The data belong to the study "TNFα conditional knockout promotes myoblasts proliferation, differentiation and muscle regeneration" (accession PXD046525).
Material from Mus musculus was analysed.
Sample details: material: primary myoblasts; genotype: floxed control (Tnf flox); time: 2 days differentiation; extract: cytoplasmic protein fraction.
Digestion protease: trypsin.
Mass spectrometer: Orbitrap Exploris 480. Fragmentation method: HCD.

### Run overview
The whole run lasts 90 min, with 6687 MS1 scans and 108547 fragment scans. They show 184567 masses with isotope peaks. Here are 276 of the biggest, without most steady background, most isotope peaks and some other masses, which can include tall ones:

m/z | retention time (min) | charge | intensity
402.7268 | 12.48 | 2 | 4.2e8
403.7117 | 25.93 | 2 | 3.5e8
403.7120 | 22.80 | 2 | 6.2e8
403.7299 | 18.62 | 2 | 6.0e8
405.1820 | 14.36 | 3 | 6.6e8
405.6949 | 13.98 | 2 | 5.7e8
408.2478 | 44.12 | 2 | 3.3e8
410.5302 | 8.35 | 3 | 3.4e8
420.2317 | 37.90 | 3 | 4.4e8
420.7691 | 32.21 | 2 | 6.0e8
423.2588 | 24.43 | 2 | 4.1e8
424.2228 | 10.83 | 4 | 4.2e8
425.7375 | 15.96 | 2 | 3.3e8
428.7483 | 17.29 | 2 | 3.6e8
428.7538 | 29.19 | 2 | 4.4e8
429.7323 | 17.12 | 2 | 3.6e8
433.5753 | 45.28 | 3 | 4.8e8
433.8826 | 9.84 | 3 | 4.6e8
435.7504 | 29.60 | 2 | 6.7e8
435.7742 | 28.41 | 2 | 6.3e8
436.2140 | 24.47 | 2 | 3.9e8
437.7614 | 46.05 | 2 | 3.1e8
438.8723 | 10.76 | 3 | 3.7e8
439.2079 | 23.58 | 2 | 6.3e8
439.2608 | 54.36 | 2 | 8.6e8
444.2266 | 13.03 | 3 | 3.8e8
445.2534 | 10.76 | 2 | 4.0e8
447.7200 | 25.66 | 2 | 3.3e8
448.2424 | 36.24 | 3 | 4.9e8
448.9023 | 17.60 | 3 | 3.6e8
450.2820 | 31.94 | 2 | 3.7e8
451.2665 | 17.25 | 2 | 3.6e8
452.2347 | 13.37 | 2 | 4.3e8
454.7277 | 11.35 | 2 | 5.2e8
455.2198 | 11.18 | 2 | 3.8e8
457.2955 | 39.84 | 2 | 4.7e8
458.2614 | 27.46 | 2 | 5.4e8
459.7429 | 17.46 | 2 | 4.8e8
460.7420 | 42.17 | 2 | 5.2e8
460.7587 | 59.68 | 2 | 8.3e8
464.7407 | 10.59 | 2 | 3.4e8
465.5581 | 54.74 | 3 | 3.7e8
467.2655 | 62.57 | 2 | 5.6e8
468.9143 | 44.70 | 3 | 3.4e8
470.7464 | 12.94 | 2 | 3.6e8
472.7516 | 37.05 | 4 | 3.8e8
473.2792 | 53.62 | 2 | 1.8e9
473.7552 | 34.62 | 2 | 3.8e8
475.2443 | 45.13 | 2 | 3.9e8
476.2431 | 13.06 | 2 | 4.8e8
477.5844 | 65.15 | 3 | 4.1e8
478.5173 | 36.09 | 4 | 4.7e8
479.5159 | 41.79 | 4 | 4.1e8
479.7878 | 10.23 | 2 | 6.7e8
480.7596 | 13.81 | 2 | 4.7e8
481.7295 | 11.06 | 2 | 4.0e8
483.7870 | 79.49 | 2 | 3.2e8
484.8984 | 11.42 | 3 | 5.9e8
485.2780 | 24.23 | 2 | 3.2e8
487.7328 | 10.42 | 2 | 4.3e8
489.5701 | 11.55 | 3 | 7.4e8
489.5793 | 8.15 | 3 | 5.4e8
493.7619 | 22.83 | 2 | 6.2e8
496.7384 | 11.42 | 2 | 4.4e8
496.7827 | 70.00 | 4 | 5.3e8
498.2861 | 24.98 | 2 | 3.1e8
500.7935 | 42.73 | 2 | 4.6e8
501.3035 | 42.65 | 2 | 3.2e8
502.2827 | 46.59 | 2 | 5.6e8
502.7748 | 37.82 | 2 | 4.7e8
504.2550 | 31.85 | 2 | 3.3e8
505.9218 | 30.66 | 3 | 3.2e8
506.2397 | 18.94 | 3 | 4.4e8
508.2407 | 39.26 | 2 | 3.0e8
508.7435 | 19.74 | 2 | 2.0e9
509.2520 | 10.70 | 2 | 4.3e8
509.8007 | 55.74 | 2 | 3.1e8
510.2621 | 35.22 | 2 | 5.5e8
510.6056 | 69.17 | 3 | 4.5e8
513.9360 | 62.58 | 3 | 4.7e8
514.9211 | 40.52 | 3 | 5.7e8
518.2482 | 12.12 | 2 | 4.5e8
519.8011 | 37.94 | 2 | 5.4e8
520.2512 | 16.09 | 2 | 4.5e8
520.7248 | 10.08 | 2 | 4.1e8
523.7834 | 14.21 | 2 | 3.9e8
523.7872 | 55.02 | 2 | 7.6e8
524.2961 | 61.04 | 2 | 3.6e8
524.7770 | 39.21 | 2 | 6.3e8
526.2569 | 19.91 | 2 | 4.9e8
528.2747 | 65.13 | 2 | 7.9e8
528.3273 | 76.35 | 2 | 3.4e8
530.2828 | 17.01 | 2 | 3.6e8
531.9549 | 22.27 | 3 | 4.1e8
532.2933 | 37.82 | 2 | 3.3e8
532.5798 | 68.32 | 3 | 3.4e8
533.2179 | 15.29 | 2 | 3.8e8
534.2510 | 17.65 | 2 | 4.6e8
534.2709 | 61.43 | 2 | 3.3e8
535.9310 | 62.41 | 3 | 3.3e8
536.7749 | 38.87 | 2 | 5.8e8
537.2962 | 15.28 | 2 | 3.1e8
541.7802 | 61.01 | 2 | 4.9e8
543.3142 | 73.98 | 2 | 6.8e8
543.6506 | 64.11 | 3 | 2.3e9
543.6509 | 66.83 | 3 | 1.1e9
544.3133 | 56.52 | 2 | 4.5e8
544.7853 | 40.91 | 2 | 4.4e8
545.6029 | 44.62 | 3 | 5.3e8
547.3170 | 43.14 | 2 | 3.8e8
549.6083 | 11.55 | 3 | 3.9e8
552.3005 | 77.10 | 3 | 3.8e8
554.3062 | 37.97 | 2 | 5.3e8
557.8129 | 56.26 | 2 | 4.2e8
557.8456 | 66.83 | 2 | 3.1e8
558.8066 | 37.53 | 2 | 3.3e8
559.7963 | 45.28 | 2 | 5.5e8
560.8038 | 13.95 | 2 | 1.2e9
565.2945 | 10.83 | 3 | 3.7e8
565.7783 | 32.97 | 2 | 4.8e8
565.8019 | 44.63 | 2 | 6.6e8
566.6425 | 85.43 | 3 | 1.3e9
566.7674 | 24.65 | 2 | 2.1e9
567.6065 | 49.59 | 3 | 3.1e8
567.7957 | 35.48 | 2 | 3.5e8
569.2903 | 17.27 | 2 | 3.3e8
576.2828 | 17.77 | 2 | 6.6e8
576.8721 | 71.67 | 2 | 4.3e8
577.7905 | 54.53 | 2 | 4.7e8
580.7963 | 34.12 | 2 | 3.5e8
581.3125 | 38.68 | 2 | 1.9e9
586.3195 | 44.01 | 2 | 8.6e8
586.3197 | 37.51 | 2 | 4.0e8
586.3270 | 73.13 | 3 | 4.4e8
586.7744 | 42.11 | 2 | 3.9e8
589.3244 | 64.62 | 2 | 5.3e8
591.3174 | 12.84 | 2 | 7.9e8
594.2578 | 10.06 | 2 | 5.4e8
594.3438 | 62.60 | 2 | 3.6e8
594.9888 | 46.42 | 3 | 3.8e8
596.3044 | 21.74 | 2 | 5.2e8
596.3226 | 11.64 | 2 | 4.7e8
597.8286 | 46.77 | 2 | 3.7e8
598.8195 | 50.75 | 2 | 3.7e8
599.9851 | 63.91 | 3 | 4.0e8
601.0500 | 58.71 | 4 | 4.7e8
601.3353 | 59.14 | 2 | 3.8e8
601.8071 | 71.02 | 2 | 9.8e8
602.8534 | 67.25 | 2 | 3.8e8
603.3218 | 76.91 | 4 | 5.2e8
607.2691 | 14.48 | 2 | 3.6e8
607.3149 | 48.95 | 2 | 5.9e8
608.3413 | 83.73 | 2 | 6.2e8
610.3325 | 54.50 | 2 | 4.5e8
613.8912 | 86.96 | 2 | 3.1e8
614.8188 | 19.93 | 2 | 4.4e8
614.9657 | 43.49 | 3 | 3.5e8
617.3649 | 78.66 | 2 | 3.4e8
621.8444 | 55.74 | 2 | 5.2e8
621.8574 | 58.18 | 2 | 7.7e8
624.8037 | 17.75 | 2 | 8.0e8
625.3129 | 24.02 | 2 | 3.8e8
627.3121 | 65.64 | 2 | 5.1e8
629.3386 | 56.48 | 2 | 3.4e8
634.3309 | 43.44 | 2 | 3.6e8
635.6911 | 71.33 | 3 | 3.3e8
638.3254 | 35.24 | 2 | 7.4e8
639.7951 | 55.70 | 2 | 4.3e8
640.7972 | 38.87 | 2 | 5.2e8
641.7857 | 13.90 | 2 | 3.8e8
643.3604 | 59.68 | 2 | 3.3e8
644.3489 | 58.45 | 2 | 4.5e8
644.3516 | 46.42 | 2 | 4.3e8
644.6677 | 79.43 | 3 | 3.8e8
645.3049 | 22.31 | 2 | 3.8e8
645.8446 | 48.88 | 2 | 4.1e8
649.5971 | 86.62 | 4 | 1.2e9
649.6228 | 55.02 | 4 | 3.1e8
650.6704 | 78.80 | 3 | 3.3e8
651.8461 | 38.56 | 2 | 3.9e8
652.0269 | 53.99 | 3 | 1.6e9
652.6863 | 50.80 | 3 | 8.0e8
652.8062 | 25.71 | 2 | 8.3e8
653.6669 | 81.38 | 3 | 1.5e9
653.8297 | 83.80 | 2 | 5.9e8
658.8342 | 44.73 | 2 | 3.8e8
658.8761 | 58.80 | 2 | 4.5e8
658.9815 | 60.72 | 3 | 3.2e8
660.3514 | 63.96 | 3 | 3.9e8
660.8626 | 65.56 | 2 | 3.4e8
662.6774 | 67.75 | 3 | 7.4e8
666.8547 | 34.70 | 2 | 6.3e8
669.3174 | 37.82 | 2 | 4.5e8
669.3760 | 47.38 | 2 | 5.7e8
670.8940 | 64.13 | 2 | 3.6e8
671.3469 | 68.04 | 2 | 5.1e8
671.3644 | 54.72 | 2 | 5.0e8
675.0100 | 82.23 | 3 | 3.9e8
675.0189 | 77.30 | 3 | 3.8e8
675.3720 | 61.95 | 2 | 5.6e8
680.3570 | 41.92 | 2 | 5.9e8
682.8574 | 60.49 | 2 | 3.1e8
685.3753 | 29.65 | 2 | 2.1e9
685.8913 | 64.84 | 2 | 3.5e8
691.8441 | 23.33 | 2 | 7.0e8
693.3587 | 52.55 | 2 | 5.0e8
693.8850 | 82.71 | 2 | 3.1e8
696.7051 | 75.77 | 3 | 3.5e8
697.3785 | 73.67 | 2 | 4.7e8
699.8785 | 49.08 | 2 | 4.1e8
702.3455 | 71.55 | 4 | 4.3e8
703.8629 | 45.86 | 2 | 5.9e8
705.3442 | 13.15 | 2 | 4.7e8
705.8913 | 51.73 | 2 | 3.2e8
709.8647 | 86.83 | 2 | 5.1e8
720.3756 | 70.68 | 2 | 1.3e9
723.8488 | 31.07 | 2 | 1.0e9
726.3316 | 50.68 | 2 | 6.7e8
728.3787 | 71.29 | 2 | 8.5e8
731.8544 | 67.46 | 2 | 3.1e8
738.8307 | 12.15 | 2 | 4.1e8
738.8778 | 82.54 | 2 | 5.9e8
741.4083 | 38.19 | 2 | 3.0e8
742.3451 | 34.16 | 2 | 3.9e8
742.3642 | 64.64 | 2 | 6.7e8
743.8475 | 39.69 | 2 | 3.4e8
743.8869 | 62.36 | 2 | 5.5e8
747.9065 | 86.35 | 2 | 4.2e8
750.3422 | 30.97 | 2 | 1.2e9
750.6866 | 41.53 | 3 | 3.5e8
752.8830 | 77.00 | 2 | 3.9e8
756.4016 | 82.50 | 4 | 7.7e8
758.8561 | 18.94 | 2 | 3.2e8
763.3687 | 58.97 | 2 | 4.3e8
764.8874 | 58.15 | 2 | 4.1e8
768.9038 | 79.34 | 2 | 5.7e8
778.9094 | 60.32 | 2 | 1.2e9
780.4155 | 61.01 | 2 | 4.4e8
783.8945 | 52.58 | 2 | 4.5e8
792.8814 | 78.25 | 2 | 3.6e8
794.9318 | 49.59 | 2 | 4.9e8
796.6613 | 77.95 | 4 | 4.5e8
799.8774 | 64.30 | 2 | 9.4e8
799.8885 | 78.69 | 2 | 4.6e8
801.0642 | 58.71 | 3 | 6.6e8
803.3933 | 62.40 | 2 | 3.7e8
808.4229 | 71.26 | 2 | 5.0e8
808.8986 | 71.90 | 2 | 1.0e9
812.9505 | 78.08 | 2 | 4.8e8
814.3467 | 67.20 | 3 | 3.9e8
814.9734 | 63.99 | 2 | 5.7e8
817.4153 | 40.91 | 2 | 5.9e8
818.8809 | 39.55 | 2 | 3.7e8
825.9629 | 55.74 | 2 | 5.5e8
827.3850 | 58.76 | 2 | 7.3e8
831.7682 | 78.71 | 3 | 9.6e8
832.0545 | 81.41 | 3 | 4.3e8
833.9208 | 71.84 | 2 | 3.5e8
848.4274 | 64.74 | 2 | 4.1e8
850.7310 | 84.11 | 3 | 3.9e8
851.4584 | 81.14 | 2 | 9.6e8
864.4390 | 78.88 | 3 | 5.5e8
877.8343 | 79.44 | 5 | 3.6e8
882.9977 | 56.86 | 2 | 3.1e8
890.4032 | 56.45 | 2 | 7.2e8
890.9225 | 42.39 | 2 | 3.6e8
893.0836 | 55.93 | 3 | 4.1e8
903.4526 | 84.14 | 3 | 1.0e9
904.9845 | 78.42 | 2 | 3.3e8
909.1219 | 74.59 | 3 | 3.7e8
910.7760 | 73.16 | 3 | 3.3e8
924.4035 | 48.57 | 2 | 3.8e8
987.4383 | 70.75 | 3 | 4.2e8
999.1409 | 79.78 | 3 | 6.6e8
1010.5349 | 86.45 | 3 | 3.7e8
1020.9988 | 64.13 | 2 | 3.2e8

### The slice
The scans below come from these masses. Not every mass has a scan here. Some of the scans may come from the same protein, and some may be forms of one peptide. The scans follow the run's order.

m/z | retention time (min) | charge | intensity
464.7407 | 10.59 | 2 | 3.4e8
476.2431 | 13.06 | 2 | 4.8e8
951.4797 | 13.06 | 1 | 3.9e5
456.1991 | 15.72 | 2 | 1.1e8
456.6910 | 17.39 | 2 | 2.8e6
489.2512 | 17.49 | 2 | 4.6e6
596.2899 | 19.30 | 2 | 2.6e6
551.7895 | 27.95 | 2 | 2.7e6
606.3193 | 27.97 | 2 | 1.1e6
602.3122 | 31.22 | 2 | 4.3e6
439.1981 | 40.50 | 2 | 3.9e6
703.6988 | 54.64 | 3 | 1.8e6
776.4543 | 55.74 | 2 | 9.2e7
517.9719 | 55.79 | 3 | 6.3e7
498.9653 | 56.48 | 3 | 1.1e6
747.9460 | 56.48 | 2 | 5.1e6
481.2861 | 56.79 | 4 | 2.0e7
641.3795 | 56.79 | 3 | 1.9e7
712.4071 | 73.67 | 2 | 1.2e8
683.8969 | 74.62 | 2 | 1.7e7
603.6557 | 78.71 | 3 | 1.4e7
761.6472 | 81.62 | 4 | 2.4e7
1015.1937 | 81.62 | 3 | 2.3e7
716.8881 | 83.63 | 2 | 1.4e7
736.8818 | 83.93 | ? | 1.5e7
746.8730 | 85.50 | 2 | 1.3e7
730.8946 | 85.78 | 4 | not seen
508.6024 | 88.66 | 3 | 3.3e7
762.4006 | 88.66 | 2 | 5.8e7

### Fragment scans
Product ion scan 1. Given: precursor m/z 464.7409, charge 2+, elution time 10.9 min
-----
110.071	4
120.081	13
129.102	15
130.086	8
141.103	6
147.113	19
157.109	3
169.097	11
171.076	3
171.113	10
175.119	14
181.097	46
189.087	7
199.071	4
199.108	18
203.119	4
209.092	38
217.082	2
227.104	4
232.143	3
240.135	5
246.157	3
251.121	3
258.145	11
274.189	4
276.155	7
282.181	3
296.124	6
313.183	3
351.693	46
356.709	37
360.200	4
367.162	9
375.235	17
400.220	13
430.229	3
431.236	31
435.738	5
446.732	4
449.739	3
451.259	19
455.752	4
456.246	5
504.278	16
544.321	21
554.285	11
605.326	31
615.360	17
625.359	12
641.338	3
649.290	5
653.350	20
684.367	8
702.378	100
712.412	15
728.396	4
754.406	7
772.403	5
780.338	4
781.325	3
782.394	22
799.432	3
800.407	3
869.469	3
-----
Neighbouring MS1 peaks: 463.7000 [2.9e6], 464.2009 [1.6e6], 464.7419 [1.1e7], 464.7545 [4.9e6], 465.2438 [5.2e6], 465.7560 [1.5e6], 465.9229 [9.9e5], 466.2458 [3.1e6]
Interpreted peaks:
175.119 y1
274.189 y2
375.235 y3
504.278 y4
605.326 y5
702.378 y6
351.693 y6++
799.432 y7
400.220 y7++
227.104 b2
157.109 y1-H2O
684.367 y6-H2O
209.092 b2-H2O
199.108 a2
Candidates:
* EPPTETVR, probability 99%
From: Alpha-2-macroglobulin (A2M, Q7SIH1, Bos taurus), a common contaminant

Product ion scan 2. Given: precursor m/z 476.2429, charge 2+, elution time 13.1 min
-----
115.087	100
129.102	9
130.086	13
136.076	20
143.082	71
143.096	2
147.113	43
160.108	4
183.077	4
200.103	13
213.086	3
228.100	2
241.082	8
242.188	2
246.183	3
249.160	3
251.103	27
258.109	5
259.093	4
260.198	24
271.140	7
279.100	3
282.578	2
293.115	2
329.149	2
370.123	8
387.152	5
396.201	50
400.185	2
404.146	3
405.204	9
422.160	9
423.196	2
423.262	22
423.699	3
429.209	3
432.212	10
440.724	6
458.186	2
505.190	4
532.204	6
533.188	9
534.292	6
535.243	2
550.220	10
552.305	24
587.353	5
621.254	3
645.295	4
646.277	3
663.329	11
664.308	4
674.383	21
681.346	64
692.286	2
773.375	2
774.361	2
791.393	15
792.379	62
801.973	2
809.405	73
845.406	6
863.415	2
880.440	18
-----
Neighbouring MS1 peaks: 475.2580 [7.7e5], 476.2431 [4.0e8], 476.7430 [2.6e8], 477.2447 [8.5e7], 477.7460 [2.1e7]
Interpreted peaks:
147.113 y1
260.198 y2
423.262 y3
552.305 y4
681.346 y5
809.405 y6
405.204 y6++
880.440 y7
440.724 y7++
143.082 b2
271.140 b3
400.185 b4
692.286 b6
129.102 y1-H2O
130.086 y1-NH3
242.188 y2-H2O
534.292 y4-H2O
663.329 y5-H2O
791.393 y6-H2O
792.379 y6-NH3
396.201 y6-H2O++
863.415 y7-NH3
432.212 y7-NH3++
115.087 a2
200.103 internal AQ
241.082 internal EE-H2O
258.109 internal QE
259.093 internal EE
293.115 internal EY
387.152 internal QEE
458.186 internal AQEE
535.243 internal EEYI
136.076 Imm-Y
Candidates:
* AAQEEYIK, probability 99%
From: Fructose-bisphosphate aldolase A (Aldoa, P05064)

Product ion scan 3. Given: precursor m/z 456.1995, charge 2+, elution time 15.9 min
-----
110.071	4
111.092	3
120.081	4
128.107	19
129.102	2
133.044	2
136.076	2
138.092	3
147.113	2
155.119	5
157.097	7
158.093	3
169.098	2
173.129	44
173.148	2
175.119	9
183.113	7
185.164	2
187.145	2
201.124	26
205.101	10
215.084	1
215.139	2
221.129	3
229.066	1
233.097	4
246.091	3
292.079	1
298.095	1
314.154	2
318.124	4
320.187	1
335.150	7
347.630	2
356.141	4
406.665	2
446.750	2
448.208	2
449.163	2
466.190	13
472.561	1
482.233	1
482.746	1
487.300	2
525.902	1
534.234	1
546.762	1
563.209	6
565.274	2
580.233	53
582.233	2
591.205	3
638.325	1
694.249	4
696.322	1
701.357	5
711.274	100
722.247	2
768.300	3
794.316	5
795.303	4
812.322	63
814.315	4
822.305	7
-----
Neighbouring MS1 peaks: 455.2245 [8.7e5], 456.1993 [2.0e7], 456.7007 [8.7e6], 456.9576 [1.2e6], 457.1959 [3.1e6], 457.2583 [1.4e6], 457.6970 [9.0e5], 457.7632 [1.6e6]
Interpreted peaks:
175.119 y1
335.150 y2
466.190 y3
580.233 y4
711.274 y5
356.141 y5++
812.322 y6
406.665 y6++
201.124 b2
158.093 y1-NH3
318.124 y2-NH3
449.163 y3-NH3
563.209 y4-NH3
694.249 y5-NH3
347.630 y5-NH3++
794.316 y6-H2O
183.113 b2-H2O
314.154 b3-H2O
173.129 a2
205.101 internal TM-CO
215.084 internal TM-H2O
233.097 internal TM
246.091 internal MN
292.079 internal MC[Carbamidomethyl]
133.044 Imm-C(cam)
Candidates:
* VTMNMC[Carbamidomethyl]R, probability 99%
From: Alpha-2-macroglobulin (A2M, Q7SIH1, Bos taurus), a common contaminant

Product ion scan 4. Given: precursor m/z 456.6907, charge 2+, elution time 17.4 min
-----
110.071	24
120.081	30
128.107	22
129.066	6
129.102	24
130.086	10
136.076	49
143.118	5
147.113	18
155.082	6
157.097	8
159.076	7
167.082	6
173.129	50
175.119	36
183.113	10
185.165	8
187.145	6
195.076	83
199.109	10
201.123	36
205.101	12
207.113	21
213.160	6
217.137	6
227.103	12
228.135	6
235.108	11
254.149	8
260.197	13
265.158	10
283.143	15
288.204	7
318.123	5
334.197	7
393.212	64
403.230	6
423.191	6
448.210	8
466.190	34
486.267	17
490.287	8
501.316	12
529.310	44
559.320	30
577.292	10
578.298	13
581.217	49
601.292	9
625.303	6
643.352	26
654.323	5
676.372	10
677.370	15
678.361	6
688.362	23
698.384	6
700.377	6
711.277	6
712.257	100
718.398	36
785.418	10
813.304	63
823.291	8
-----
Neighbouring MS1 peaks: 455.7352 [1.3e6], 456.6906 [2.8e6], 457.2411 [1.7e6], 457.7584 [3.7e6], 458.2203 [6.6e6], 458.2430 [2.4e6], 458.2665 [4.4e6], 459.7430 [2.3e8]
Compared with scan 3, this peptide measures about 0.98 Da heavier. Shared peaks include scan 3's b2, y1 and y3. Moved by the same mass: scan 3's y4 to 581.217, y5 to 712.257, y6 to 813.304.
Interpreted peaks:
175.119 y1
466.190 y3
581.217 y4
712.257 y5
813.304 y6
201.123 b2
318.123 y2-NH3
183.113 b2-H2O
173.129 a2
Candidates:
* VTMN[Deamidated]MC[Carbamidomethyl]R, probability 99%
From: Alpha-2-macroglobulin (A2M, Q7SIH1, Bos taurus), a common contaminant

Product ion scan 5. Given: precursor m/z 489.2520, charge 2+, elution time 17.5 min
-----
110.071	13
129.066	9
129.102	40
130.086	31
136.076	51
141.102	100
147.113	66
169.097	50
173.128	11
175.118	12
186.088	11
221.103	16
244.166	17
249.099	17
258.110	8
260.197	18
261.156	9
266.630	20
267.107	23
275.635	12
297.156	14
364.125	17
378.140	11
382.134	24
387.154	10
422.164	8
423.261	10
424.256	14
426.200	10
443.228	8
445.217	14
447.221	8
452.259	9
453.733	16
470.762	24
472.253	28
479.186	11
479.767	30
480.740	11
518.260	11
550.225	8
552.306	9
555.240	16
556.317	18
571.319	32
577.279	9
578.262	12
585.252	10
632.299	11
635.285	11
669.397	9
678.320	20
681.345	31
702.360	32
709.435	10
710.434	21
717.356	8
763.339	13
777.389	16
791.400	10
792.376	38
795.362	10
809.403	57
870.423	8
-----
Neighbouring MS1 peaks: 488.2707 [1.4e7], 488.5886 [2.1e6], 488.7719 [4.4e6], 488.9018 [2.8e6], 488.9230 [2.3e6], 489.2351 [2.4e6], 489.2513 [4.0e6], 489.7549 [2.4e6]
Relative to scan 2, the neutral mass is about 26.02 Da heavier. The peaks in common include scan 2's y1, y2, y3, y4, y5 and y6. Moved by the same mass: scan 2's b2 to 169.097, b3 to 297.156, b4 to 426.200.
Interpreted peaks:
147.113 y1
260.197 y2
423.261 y3
552.306 y4
681.345 y5
809.403 y6
169.097 b2
297.156 b3
426.200 b4
555.240 b5
129.102 y1-H2O
130.086 y1-NH3
791.400 y6-H2O
792.376 y6-NH3
141.102 a2
480.740 precursor-NH3++
258.110 internal QE
387.154 internal QEE
136.076 Imm-Y
Candidates:
* [Delta:H(2)C(2)]-AAQEEYIK, probability 85%
From: Fructose-bisphosphate aldolase A (Aldoa, P05064)

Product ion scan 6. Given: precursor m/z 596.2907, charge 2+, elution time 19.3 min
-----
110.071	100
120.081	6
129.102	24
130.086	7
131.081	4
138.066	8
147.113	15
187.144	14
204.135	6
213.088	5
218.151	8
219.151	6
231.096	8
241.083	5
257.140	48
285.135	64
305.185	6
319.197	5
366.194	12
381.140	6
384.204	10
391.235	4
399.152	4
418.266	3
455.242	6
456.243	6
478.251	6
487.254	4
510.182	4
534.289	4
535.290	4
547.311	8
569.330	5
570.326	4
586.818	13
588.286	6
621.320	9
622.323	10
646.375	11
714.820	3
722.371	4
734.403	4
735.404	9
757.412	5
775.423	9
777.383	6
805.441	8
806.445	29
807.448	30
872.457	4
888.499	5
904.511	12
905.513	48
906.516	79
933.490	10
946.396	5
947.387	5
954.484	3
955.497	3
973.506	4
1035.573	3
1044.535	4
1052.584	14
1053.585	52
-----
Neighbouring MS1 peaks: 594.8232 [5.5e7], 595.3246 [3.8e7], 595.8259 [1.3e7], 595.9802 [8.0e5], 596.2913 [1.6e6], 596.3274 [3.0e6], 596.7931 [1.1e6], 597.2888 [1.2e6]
Interpreted peaks:
147.113 y1
204.135 y2
305.185 y3
418.266 y4
547.311 y5
646.375 y6
775.423 y7
933.490 y9
129.102 y1-H2O
130.086 y1-NH3
757.412 y7-H2O
1044.535 y10-H2O
241.083 b2-H2O
399.152 b4-H2O
231.096 a2
Candidates:
* EEGTEVELTGK, probability 90%
From: Alpha-2-macroglobulin (A2M, Q7SIH1, Bos taurus), a common contaminant

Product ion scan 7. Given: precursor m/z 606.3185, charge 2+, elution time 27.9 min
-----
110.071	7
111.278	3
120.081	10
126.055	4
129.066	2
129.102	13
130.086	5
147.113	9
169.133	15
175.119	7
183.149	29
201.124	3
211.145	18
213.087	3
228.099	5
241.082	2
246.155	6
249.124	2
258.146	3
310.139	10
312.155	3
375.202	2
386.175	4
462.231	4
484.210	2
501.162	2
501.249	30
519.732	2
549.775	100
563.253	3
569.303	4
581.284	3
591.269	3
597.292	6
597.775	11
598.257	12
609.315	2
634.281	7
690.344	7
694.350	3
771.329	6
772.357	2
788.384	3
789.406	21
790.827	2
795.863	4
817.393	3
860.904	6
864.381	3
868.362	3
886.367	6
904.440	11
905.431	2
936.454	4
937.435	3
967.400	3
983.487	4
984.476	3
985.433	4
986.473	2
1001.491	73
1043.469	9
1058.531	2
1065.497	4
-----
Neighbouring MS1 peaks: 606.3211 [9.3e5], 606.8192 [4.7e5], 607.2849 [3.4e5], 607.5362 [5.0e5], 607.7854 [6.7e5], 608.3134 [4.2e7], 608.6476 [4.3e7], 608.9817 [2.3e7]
Interpreted peaks:
175.119 y1
246.155 y2
462.231 y4
591.269 y5
690.344 y6
789.406 y7
904.440 y8
1001.491 y9
501.249 y9++
549.775 y10++
211.145 b2
983.487 y9-H2O
183.149 a2
213.087 internal PN[Deamidated]
310.139 internal PPN[Deamidated]
312.155 internal PN[Deamidated]V
Candidates:
* LPPN[Deamidated]VVEESAR, probability 99%
From: Alpha-2-macroglobulin (A2M, Q7SIH1, Bos taurus), a common contaminant

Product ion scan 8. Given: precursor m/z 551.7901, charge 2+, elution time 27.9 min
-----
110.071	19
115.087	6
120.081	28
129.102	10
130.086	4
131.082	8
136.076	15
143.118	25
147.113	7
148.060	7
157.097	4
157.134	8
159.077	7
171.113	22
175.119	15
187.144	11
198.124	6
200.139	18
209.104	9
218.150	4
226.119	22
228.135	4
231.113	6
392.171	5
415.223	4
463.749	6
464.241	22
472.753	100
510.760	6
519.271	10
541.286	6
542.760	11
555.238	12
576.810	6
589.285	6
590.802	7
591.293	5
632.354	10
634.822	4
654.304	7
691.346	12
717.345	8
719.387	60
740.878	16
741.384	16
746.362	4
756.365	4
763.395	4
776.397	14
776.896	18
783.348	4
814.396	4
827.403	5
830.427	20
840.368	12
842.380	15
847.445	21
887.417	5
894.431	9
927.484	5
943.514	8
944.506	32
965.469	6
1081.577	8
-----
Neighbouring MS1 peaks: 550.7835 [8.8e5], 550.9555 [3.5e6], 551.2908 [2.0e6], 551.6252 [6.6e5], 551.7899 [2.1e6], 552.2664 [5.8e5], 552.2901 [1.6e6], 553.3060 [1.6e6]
Interpreted peaks:
175.119 y1
519.271 y4
632.354 y5
719.387 y6
847.445 y7
944.506 y8
472.753 y8++
159.077 b2
830.427 y7-NH3
415.223 y7-H2O++
463.749 y8-H2O++
464.241 y8-NH3++
131.082 a2
228.135 a3
198.124 internal PQ-CO
226.119 internal PQ
Candidates:
* ASPQSLC[Carbamidomethyl]ALR, probability 99%
From: Alpha-2-macroglobulin (A2M, Q7SIH1, Bos taurus), a common contaminant

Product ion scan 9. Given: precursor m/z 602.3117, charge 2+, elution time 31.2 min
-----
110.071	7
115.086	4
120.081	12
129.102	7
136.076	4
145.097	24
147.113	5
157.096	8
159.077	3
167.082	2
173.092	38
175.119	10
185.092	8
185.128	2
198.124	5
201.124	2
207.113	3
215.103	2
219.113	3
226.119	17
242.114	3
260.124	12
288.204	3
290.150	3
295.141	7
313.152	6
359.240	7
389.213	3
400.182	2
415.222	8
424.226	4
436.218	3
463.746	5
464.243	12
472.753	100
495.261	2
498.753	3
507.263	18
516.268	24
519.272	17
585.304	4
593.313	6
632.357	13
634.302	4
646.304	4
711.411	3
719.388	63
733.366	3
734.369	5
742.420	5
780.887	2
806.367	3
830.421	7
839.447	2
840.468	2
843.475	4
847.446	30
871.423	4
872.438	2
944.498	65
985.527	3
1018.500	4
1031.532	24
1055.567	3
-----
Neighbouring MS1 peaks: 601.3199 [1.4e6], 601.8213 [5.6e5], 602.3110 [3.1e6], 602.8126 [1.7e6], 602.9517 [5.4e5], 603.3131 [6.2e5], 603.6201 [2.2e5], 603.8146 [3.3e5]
Compared with scan 8, the neutral mass is about 101.04 Da heavier. The peaks in common include scan 8's y1, y4, y5, y6, y7, y8 and y8++. Moved by the same mass: scan 8's b2 to 260.124 (b3 here).
Interpreted peaks:
175.119 y1
288.204 y2
359.240 y3
519.272 y4
632.357 y5
719.388 y6
847.446 y7
424.226 y7++
944.498 y8
472.753 y8++
1031.532 y9
516.268 y9++
173.092 b2
260.124 b3
830.421 y7-NH3
415.222 y7-H2O++
463.746 y8-H2O++
464.243 y8-NH3++
507.263 y9-H2O++
242.114 b3-H2O
145.097 a2
157.096 internal SP-CO
159.077 internal AS
167.082 internal SP-H2O
185.092 internal SP
185.128 internal AL
198.124 internal PQ-CO
201.124 internal SL
226.119 internal PQ
295.141 internal SPQ-H2O
313.152 internal SPQ
400.182 internal SPQS
Candidates:
* TASPQSLC[Carbamidomethyl]ALR, probability 99%
From: Alpha-2-macroglobulin (A2M, Q7SIH1, Bos taurus), a common contaminant

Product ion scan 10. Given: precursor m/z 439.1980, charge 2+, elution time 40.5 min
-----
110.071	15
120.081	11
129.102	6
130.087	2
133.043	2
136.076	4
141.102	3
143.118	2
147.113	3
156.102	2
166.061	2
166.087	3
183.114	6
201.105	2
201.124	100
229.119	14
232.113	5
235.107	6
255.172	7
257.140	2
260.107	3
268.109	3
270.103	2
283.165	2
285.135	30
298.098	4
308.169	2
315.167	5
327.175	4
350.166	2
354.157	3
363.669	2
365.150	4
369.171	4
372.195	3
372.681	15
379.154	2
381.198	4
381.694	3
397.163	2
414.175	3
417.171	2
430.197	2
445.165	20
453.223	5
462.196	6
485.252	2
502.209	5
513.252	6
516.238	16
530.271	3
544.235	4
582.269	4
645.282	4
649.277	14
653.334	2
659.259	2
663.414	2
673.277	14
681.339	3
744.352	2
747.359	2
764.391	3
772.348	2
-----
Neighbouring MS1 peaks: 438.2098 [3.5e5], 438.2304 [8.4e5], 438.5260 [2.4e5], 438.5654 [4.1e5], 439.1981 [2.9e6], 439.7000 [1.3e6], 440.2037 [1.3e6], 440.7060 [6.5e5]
Interpreted peaks:
365.150 y3
502.209 y4
649.277 y5
229.119 b2
513.252 b4
673.277 b5
772.348 b6
744.352 y6-H2O
372.681 y6-H2O++
201.124 a2
485.252 a4
645.282 a5
430.197 precursor-H2O++
232.113 internal C[Carbamidomethyl]V-CO
257.140 internal FH-CO
260.107 internal C[Carbamidomethyl]V
270.103 internal HC[Carbamidomethyl]-CO
285.135 internal FH
298.098 internal HC[Carbamidomethyl]
397.163 internal HC[Carbamidomethyl]V
445.165 internal FHC[Carbamidomethyl]
544.235 internal FHC[Carbamidomethyl]V
110.071 Imm-H
120.081 Imm-F
133.043 Imm-C(cam)
Candidates:
* DLFHC[Carbamidomethyl]VS, probability 95%
From: Alpha-2-macroglobulin (A2M, Q7SIH1, Bos taurus), a common contaminant

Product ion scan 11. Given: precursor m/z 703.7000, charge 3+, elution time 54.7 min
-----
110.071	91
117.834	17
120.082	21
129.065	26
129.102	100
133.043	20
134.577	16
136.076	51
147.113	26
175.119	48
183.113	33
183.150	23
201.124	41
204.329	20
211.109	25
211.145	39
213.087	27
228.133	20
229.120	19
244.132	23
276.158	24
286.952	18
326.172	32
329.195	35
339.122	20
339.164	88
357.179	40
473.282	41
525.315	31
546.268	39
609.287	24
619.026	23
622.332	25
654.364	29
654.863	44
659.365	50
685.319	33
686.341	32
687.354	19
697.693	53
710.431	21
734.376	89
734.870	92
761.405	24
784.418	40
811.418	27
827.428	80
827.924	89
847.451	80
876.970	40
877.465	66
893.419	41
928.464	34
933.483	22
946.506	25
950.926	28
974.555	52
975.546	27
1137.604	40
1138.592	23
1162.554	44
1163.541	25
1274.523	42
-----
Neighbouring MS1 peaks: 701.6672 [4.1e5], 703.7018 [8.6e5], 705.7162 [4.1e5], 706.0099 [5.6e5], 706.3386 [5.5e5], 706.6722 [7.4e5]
Interpreted peaks:
175.119 y1
329.195 y3
525.315 y5
710.431 y7
974.555 y9
1137.604 y10
654.364 y12++
734.376 y13++
827.428 y15++
876.970 y16++
229.120 b2
357.179 b3
211.109 b2-H2O
339.164 b3-H2O
201.124 a2
697.693 precursor-H2O+++
133.043 Imm-C(cam)
136.076 Imm-Y
654.863 y12++ 13C
827.924 y15++ 13C
877.465 y16++ 13C
Candidates:
* EVQVSVC[Carbamidomethyl]GLYTYGKPVPGR, probability 99%
From: Alpha-2-macroglobulin (A2M, Q7SIH1, Bos taurus), a common contaminant

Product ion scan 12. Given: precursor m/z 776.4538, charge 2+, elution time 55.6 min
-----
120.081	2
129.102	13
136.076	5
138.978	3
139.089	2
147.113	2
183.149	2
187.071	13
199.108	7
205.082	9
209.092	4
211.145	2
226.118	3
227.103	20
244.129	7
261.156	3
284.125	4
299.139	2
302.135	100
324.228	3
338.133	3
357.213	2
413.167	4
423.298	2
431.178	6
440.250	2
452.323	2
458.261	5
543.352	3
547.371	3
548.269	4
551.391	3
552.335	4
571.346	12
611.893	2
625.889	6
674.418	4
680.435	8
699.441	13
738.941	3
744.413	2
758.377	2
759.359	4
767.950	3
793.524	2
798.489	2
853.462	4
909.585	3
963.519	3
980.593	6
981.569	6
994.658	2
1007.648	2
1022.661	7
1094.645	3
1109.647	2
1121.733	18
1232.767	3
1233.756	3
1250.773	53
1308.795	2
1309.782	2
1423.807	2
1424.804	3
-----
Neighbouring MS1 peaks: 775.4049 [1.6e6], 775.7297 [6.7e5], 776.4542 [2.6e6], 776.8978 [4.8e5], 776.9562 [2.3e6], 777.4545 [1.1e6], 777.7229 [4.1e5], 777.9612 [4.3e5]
Interpreted peaks:
205.082 y2
302.135 y3
431.178 y4
853.462 y8
981.569 y9
1094.645 y10
1423.807 y13
244.129 b2
458.261 b4
571.346 b5
699.441 b6
909.585 b8
1022.661 b9
1121.733 b10
1250.773 b11
625.889 b11++
674.418 b12++
738.941 b13++
187.071 y2-H2O
284.125 y3-H2O
413.167 y4-H2O
226.118 b2-H2O
227.103 b2-NH3
440.250 b4-H2O
1232.767 b11-H2O
1233.756 b11-NH3
543.352 a5
183.149 internal PL-CO
211.145 internal PL
324.228 internal PLL
423.298 internal PLLV
452.323 internal IIKP
1424.804 y13 13C
Candidates:
* KDTIIKPLLVEPEG, probability 99%
From: Alpha-2-macroglobulin (A2M, Q7SIH1, Bos taurus), a common contaminant

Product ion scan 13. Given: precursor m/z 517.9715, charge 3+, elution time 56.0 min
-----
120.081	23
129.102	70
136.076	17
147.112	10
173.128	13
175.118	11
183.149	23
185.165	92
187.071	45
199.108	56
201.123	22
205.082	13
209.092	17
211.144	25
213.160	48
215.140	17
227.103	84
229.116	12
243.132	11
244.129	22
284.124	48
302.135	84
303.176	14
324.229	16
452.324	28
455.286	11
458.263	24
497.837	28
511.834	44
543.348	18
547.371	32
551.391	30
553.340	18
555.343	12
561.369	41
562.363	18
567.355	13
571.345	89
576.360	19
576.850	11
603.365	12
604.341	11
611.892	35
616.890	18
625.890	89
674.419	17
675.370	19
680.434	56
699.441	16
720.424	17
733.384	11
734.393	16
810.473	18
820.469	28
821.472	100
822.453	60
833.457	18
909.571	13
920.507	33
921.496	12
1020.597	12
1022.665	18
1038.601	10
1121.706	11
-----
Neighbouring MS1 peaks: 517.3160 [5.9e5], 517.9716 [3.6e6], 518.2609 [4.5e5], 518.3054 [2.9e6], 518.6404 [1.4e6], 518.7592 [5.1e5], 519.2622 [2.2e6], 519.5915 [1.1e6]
The same neutral mass as scan 12, in a different charge state and at about the same time. Recurring here: that scan's b5, b6, b8, b9, b11++, b12++, y2 and y3.
Interpreted peaks:
205.082 y2
302.135 y3
244.129 b2
458.263 b4
571.345 b5
699.441 b6
909.571 b8
1022.665 b9
511.834 b9++
561.369 b10++
625.890 b11++
674.419 b12++
187.071 y2-H2O
284.124 y3-H2O
227.103 b2-NH3
553.340 b5-H2O
616.890 b11-H2O++
543.348 a5
324.229 internal PLL
452.324 internal IIKP
455.286 internal LLVE
Candidates:
* KDTIIKPLLVEPEG, probability 99%
From: Alpha-2-macroglobulin (A2M, Q7SIH1, Bos taurus), a common contaminant

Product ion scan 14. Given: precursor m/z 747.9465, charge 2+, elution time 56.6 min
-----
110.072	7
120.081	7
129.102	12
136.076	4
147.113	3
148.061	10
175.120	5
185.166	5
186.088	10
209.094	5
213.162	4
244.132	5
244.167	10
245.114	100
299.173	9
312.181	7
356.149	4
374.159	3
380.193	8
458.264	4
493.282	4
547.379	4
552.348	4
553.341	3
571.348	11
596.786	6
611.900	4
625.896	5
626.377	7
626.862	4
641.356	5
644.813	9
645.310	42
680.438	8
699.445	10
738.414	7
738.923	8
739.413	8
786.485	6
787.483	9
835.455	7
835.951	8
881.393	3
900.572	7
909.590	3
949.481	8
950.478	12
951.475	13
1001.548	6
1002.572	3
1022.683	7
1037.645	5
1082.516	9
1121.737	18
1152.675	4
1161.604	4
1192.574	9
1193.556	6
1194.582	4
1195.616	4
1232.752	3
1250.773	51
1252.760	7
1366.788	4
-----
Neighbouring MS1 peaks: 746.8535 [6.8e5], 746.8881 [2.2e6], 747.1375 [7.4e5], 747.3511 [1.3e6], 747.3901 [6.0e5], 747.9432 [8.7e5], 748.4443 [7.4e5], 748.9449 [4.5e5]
Relative to scan 13, the neutral mass is about 57.01 Da lighter. Shared peaks include scan 13's b2, b4, b5, b6, b8, b9 and b11++. Shifted by that mass: scan 13's y3 to 245.114 (y2 here).
Interpreted peaks:
148.061 y1
245.114 y2
374.159 y3
1037.645 y9
626.377 y11++
1366.788 y12
244.132 b2
458.264 b4
571.348 b5
699.445 b6
909.590 b8
1022.683 b9
1121.737 b10
1250.773 b11
625.896 b11++
356.149 y3-H2O
553.341 b5-H2O
1232.752 b11-H2O
185.166 internal LV-CO
213.162 internal LV
Candidates:
* KDTIIKPLLVEPE, probability 99%
From: Alpha-2-macroglobulin (A2M, Q7SIH1, Bos taurus), a common contaminant

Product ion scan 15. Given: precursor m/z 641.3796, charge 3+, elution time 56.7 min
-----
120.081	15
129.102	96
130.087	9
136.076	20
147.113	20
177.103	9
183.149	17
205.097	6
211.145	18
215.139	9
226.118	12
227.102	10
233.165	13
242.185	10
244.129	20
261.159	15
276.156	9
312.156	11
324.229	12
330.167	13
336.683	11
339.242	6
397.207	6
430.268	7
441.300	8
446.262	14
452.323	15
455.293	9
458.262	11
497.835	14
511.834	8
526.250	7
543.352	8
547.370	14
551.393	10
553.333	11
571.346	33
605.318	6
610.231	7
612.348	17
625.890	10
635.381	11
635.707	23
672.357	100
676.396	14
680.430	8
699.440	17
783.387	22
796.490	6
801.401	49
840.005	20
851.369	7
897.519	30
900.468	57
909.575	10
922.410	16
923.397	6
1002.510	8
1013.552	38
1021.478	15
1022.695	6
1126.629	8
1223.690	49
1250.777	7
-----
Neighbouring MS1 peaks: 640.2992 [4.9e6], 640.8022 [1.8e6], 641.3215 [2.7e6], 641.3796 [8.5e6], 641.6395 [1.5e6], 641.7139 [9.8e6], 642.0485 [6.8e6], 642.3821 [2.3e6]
Compared with scan 12, this peptide measures about 370.22 Da heavier. The peaks in common include scan 12's b2, b4, b5, b6, b8, b11 and b11++. Shifted by that mass: scan 12's y3 to 672.357 (y6 here), y4 to 801.401 (y7 here), y8 to 1223.690 (y11 here).
Interpreted peaks:
147.113 y1
276.156 y2
446.262 y4
672.357 y6
336.683 y6++
801.401 y7
900.468 y8
1013.552 y9
1126.629 y10
1223.690 y11
612.348 y11++
676.396 y12++
840.005 y15++
897.519 y16++
244.129 b2
458.262 b4
571.346 b5
699.440 b6
796.490 b7
909.575 b8
455.293 b8++
511.834 b9++
1250.777 b11
625.890 b11++
129.102 y1-H2O
130.087 y1-NH3
783.387 y7-H2O
226.118 b2-H2O
227.102 b2-NH3
553.333 b5-H2O
430.268 a4
543.352 a5
635.381 precursor-H2O+++
635.707 precursor-NH3+++
183.149 internal PL-CO
211.145 internal PL
215.139 internal TI
242.185 internal IK
312.156 internal DTI-H2O
324.229 internal PLL
330.167 internal DTI
339.242 internal IKP
397.207 internal PEGL
452.323 internal IIKP
526.250 internal PEGLE
Candidates:
* KDTIIKPLLVEPEGLEK, probability 99%
From: Alpha-2-macroglobulin (A2M, Q7SIH1, Bos taurus), a common contaminant

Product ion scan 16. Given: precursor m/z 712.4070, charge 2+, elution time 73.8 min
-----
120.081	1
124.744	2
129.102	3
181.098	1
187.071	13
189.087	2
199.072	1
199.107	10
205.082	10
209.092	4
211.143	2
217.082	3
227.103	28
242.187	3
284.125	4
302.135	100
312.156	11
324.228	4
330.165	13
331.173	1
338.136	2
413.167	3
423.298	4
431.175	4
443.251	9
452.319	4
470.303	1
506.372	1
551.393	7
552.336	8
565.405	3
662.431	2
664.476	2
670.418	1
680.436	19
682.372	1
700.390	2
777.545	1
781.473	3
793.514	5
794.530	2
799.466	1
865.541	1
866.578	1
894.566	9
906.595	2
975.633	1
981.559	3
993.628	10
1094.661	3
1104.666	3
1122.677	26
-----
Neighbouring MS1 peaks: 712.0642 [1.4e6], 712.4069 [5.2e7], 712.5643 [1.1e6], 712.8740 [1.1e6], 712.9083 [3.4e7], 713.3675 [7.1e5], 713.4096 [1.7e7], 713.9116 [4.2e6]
Relative to scan 13, the neutral mass is about 128.09 Da lighter. Recurring here: that scan's y2 and y3. Moved by the same mass: that scan's b4 to 330.165 (b3 here), b5 to 443.251 (b4 here), b8 to 781.473 (b7 here), b9 to 894.566 (b8 here).
Interpreted peaks:
205.082 y2
302.135 y3
431.175 y4
981.559 y9
1094.661 y10
217.082 b2
330.165 b3
443.251 b4
781.473 b7
894.566 b8
993.628 b9
1122.677 b10
187.071 y2-H2O
284.125 y3-H2O
413.167 y4-H2O
199.072 b2-H2O
312.156 b3-H2O
975.633 b9-H2O
1104.666 b10-H2O
189.087 a2
199.107 internal EP-CO
209.092 internal EP-H2O
211.143 internal PL
227.103 internal EP
242.187 internal IK
324.228 internal PLL
423.298 internal PLLV
552.336 internal PLLVE
Candidates:
* DTIIKPLLVEPEG, probability 99%
From: Alpha-2-macroglobulin (A2M, Q7SIH1, Bos taurus), a common contaminant

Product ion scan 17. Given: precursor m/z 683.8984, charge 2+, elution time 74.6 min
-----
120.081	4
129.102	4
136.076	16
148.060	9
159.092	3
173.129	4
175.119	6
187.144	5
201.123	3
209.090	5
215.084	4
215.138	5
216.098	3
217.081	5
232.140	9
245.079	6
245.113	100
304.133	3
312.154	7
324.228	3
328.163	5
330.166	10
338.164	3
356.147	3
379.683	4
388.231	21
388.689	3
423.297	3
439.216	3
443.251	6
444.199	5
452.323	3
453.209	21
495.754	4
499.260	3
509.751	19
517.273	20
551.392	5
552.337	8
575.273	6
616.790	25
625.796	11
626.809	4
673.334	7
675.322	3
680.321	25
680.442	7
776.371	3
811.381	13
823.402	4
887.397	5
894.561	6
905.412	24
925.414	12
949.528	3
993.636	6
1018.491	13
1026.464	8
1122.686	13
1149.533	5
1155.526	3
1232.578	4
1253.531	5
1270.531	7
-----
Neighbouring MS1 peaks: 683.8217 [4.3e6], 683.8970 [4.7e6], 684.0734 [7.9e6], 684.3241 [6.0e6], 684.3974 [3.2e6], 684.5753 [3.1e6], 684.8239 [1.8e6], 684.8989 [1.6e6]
Relative to scan 16, the neutral mass is about 57.02 Da lighter. The peaks in common include that scan's b2, b3, b4, b8, b9 and b10. Shifted by that mass: scan 16's y2 to 148.060 (y1 here), y3 to 245.113 (y2 here).
Interpreted peaks:
148.060 y1
245.113 y2
217.081 b2
330.166 b3
443.251 b4
894.561 b8
993.636 b9
1122.686 b10
356.147 y3-H2O
312.154 b3-H2O
324.228 internal PLL
423.297 internal PLLV
452.323 internal IIKP
552.337 internal PLLVE
Candidates:
* DTIIKPLLVEPE, probability 99%
From: Alpha-2-macroglobulin (A2M, Q7SIH1, Bos taurus), a common contaminant

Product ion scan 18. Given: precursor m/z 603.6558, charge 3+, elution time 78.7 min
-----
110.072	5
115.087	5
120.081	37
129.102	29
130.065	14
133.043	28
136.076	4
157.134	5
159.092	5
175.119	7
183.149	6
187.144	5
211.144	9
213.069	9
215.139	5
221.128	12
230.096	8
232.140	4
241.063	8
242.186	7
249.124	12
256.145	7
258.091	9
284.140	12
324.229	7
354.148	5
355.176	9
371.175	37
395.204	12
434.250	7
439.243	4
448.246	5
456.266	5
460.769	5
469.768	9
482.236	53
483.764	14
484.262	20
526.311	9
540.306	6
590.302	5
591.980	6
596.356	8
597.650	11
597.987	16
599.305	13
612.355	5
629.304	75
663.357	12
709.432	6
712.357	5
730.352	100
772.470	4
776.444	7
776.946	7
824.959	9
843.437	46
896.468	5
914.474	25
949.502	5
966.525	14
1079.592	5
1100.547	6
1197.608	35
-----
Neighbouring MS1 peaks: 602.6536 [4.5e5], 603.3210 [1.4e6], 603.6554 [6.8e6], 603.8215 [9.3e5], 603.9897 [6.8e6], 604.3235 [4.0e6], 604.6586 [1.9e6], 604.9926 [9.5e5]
Interpreted peaks:
175.119 y1
232.140 y2
395.204 y3
482.236 y4
629.304 y5
730.352 y6
843.437 y7
914.474 y8
1100.547 y9
1197.608 y10
599.305 y10++
663.357 y11++
776.444 y13++
824.959 y14++
258.091 b2
371.175 b3
484.262 b4
612.355 b5
448.246 b7++
966.525 b8
483.764 b8++
540.306 b9++
896.468 y8-H2O
590.302 y10-H2O++
439.243 b7-H2O++
949.502 b8-NH3
133.043 a1
230.096 a2
456.266 a4
597.650 precursor-H2O+++
597.987 precursor-NH3+++
183.149 internal PL-CO
187.144 internal LT-CO
211.144 internal PL
215.139 internal LT
221.128 internal TF-CO
242.186 internal LK
249.124 internal TF
256.145 internal PW-CO
284.140 internal PW
324.229 internal PLL
355.176 internal PWA
120.081 Imm-F
136.076 Imm-Y
159.092 Imm-W
776.946 y13++ 13C
Candidates:
* C[Carbamidomethyl]PLLKPWALTFSYGR, probability 99%
From: Fructose-bisphosphate aldolase A (Aldoa, P05064)

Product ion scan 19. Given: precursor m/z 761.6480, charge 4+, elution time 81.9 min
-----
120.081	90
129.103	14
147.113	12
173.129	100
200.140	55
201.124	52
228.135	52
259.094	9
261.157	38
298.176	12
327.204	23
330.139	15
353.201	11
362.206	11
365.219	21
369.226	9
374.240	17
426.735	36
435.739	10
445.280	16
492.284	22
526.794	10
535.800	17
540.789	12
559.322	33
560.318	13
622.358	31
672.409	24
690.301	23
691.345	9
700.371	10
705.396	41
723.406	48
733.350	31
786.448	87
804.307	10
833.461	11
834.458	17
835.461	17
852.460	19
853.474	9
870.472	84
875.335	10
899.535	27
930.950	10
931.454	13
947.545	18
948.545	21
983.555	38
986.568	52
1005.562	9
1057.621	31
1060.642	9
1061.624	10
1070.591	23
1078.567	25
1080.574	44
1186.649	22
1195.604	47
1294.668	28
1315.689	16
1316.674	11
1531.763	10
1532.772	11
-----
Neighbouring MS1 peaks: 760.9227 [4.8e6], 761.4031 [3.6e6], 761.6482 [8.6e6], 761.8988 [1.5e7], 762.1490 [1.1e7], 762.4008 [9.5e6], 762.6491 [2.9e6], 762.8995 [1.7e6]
Interpreted peaks:
147.113 y1
261.157 y2
374.240 y3
445.280 y4
559.322 y5
672.409 y6
786.448 y7
899.535 y8
986.568 y9
1186.649 y11
1315.689 y12
1531.763 y14
930.950 y18++
201.124 b2
298.176 b3
723.406 b8
1070.591 b11
129.103 y1-H2O
1316.674 y26-NH3++
705.396 b8-H2O
173.129 a2
200.140 internal IN-CO
228.135 internal IN
259.094 internal EE
330.139 internal SGGQ
362.206 internal TFL
365.219 internal VPPA
120.081 Imm-F
931.454 y18++ 13C
1532.772 y14 13C
Candidates:
* TVPPAVTGVTFLSGGQSEEEASINLNAINK, probability 99%
From: Fructose-bisphosphate aldolase A (Aldoa, P05064)

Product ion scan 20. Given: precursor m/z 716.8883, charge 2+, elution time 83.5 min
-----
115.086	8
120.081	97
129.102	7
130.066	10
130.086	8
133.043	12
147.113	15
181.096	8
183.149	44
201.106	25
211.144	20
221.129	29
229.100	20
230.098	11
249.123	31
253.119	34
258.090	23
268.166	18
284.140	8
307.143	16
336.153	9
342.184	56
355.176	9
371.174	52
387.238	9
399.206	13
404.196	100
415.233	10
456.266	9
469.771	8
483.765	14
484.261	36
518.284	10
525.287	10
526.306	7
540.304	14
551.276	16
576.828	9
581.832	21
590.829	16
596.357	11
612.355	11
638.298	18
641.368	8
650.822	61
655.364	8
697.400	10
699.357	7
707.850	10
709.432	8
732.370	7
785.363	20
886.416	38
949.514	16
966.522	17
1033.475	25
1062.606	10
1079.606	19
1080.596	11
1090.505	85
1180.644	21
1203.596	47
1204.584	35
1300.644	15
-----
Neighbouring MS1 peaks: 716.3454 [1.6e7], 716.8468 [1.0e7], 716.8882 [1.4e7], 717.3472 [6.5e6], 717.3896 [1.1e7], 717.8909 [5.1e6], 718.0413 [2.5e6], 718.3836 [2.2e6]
Compared with scan 18, this peptide measures about 376.18 Da lighter. Shared peaks include scan 18's b2, b3, b4, b5, b8, b8++ and b9++. Shifted by that mass: that scan's y5 to 253.119 (y2 here).
Interpreted peaks:
253.119 y2
949.514 y8
1062.606 y9
258.090 b2
371.174 b3
484.261 b4
612.355 b5
966.522 b8
483.765 b8++
1079.606 b9
540.304 b9++
1180.644 b10
590.829 b10++
336.153 y3-H2O
581.832 b10-H2O++
655.364 b11-H2O++
133.043 a1
230.098 a2
456.266 a4
355.176 internal PWA
120.081 Imm-F
Candidates:
* C[Carbamidomethyl]PLLKPWALTFS, probability 99%
From: Fructose-bisphosphate aldolase A (Aldoa, P05064)

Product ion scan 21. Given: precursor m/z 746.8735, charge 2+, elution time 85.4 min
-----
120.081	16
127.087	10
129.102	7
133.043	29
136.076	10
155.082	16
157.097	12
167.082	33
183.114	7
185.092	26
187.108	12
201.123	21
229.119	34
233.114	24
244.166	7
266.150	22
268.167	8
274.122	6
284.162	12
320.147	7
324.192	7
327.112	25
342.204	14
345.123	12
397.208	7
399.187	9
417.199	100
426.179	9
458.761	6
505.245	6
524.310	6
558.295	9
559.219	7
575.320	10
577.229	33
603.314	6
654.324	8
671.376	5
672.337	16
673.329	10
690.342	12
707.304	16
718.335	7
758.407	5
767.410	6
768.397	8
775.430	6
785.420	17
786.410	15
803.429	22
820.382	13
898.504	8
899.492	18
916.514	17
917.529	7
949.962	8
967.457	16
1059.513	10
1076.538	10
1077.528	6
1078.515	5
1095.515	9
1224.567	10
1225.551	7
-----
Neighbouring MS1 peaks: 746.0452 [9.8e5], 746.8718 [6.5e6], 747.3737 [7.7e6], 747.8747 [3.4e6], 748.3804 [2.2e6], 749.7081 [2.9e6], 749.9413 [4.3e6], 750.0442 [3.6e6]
Interpreted peaks:
233.114 y2
320.147 y3
417.199 y4
577.229 y5
229.119 b2
342.204 b3
603.314 b5
690.342 b6
803.429 b7
916.514 b8
1076.538 b9
399.187 y4-H2O
559.219 y5-H2O
324.192 b3-H2O
672.337 b6-H2O
785.420 b7-H2O
786.410 b7-NH3
898.504 b8-H2O
899.492 b8-NH3
1059.513 b9-NH3
201.123 a2
575.320 a5
157.097 internal PS-CO
167.082 internal PS-H2O
185.092 internal PS
187.108 internal SV
266.150 internal PSV-H2O
274.122 internal LC[Carbamidomethyl]
284.162 internal PSV
327.112 internal C[Carbamidomethyl]PS-H2O
345.123 internal C[Carbamidomethyl]PS
120.081 Imm-F
133.043 Imm-C(cam)
Candidates:
* EVIFNSLLC[Carbamidomethyl]PSVD, probability 99%
From: Alpha-2-macroglobulin (A2M, Q7SIH1, Bos taurus), a common contaminant

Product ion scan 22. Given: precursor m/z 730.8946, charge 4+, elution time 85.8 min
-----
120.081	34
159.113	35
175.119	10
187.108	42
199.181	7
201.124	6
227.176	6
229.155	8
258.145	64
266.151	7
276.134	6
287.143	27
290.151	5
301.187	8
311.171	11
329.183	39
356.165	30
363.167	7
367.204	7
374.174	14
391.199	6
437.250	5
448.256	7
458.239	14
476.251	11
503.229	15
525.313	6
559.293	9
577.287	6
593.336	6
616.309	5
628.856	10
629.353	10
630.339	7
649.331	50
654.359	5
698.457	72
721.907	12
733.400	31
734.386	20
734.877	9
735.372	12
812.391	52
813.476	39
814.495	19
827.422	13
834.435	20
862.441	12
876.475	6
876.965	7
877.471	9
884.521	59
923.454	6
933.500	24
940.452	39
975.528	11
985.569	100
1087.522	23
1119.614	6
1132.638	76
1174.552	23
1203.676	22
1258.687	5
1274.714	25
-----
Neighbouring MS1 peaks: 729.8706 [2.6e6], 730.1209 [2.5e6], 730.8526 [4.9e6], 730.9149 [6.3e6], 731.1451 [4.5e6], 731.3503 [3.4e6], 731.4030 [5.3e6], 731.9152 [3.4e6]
Compared with scan 11, this peptide measures about 811.47 Da heavier. Recurring here: that scan's y1, y5, y12++, y13++, y15++ and y16++.
Interpreted peaks:
175.119 y1
525.313 y5
437.250 y8++
654.359 y12++
734.386 y13++
827.422 y15++
876.965 y16++
227.176 b2
1119.614 y10-H2O
199.181 a2
877.471 y16++ 13C
Candidates:
* IITILEEEVQVSVC[Carbamidomethyl]GLYTYGKPVPGR, probability 90%
From: Alpha-2-macroglobulin (A2M, Q7SIH1, Bos taurus), a common contaminant

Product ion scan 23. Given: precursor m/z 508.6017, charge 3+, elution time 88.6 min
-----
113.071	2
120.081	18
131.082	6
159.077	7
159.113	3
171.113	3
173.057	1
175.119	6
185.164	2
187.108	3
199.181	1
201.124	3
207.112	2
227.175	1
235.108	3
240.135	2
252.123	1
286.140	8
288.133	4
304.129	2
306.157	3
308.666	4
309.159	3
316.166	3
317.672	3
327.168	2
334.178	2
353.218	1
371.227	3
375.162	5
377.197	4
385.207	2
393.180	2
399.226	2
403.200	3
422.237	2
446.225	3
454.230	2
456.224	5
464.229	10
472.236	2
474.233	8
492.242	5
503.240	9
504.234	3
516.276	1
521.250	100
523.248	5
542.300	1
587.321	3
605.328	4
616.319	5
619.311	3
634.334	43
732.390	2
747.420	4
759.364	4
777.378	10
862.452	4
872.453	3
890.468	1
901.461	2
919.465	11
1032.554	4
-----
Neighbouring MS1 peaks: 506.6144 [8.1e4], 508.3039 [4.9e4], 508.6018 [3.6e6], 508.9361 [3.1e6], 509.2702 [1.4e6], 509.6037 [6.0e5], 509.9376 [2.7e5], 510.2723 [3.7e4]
Interpreted peaks:
175.119 y1
306.157 y2
377.197 y3
464.229 y4
521.250 y5
634.334 y6
317.672 y6++
747.420 y7
862.452 y8
919.465 y9
1032.554 y10
159.077 b2
393.180 b4
492.242 b5
605.328 b6
777.378 b8
890.468 b9
446.225 y4-H2O
503.240 y5-H2O
252.123 y5-H2O++
616.319 y6-H2O
308.666 y6-H2O++
309.159 y6-NH3++
901.461 y9-H2O
288.133 b3-H2O
375.162 b4-H2O
474.233 b5-H2O
587.321 b6-H2O
759.364 b8-H2O
872.453 b9-H2O
131.082 a2
159.113 internal SV-CO
171.113 internal LG
173.057 internal GD
187.108 internal SV
199.181 internal IL-CO
207.112 internal SF-CO
227.175 internal IL
235.108 internal SF
286.140 internal LGD
316.166 internal FSV-H2O
334.178 internal FSV
371.227 internal ILGS
385.207 internal VLGD
399.226 internal LGDI
120.081 Imm-F
Candidates:
* ASFSVLGDILGSAMR, probability 99%
From: Alpha-2-macroglobulin (A2M, Q7SIH1, Bos taurus), a common contaminant

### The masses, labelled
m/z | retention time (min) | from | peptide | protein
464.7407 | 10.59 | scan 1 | EPPTETVR | A2M of Bos taurus, a contaminant
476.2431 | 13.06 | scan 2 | AAQEEYIK | Aldoa
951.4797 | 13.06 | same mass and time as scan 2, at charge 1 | AAQEEYIK | Aldoa
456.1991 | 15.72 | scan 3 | VTMNMC[Carbamidomethyl]R | A2M of Bos taurus, a contaminant
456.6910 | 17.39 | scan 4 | VTMN[Deamidated]MC[Carbamidomethyl]R | A2M of Bos taurus, a contaminant
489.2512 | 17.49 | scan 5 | [Delta:H(2)C(2)]-AAQEEYIK | Aldoa
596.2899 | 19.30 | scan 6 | EEGTEVELTGK | A2M of Bos taurus, a contaminant
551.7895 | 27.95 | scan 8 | ASPQSLC[Carbamidomethyl]ALR | A2M of Bos taurus, a contaminant
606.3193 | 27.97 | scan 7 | LPPN[Deamidated]VVEESAR | A2M of Bos taurus, a contaminant
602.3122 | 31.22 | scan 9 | TASPQSLC[Carbamidomethyl]ALR | A2M of Bos taurus, a contaminant
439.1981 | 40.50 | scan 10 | DLFHC[Carbamidomethyl]VS | A2M of Bos taurus, a contaminant
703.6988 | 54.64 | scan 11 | EVQVSVC[Carbamidomethyl]GLYTYGKPVPGR | A2M of Bos taurus, a contaminant
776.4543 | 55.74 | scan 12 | KDTIIKPLLVEPEG | A2M of Bos taurus, a contaminant
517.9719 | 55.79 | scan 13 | KDTIIKPLLVEPEG | A2M of Bos taurus, a contaminant
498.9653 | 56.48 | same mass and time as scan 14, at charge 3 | KDTIIKPLLVEPE | A2M of Bos taurus, a contaminant
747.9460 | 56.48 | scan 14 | KDTIIKPLLVEPE | A2M of Bos taurus, a contaminant
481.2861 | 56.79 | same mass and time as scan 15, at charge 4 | KDTIIKPLLVEPEGLEK | A2M of Bos taurus, a contaminant
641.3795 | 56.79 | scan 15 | KDTIIKPLLVEPEGLEK | A2M of Bos taurus, a contaminant
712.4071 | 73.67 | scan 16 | DTIIKPLLVEPEG | A2M of Bos taurus, a contaminant
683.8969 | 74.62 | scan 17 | DTIIKPLLVEPE | A2M of Bos taurus, a contaminant
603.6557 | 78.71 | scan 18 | C[Carbamidomethyl]PLLKPWALTFSYGR | Aldoa
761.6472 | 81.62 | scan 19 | TVPPAVTGVTFLSGGQSEEEASINLNAINK | Aldoa
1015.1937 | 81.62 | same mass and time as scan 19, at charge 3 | TVPPAVTGVTFLSGGQSEEEASINLNAINK | Aldoa
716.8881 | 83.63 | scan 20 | C[Carbamidomethyl]PLLKPWALTFS | Aldoa
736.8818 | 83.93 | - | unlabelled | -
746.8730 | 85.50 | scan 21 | EVIFNSLLC[Carbamidomethyl]PSVD | A2M of Bos taurus, a contaminant
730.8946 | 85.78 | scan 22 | IITILEEEVQVSVC[Carbamidomethyl]GLYTYGKPVPGR | A2M of Bos taurus, a contaminant
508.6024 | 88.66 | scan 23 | ASFSVLGDILGSAMR | A2M of Bos taurus, a contaminant
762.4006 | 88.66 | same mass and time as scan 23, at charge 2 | ASFSVLGDILGSAMR | A2M of Bos taurus, a contaminant

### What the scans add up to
- Scans 1, 3, 4, 6, 7, 8, 9, 10, 11, 12, 13, 14, 15, 16, 17, 21, 22 and 23: 16 peptides of Alpha-2-macroglobulin (A2M, Q7SIH1, Bos taurus), a common contaminant. These scans cover residues 82-88, 238-270, 328-338, 588-598, 727-734, 897-926 and 972-997 of its 1510 residues.
- Scans 2, 5, 18, 19 and 20: 4 peptides of Fructose-bisphosphate aldolase A (Aldoa, P05064). These scans cover residues 260-304 and 323-330 of its 364 residues.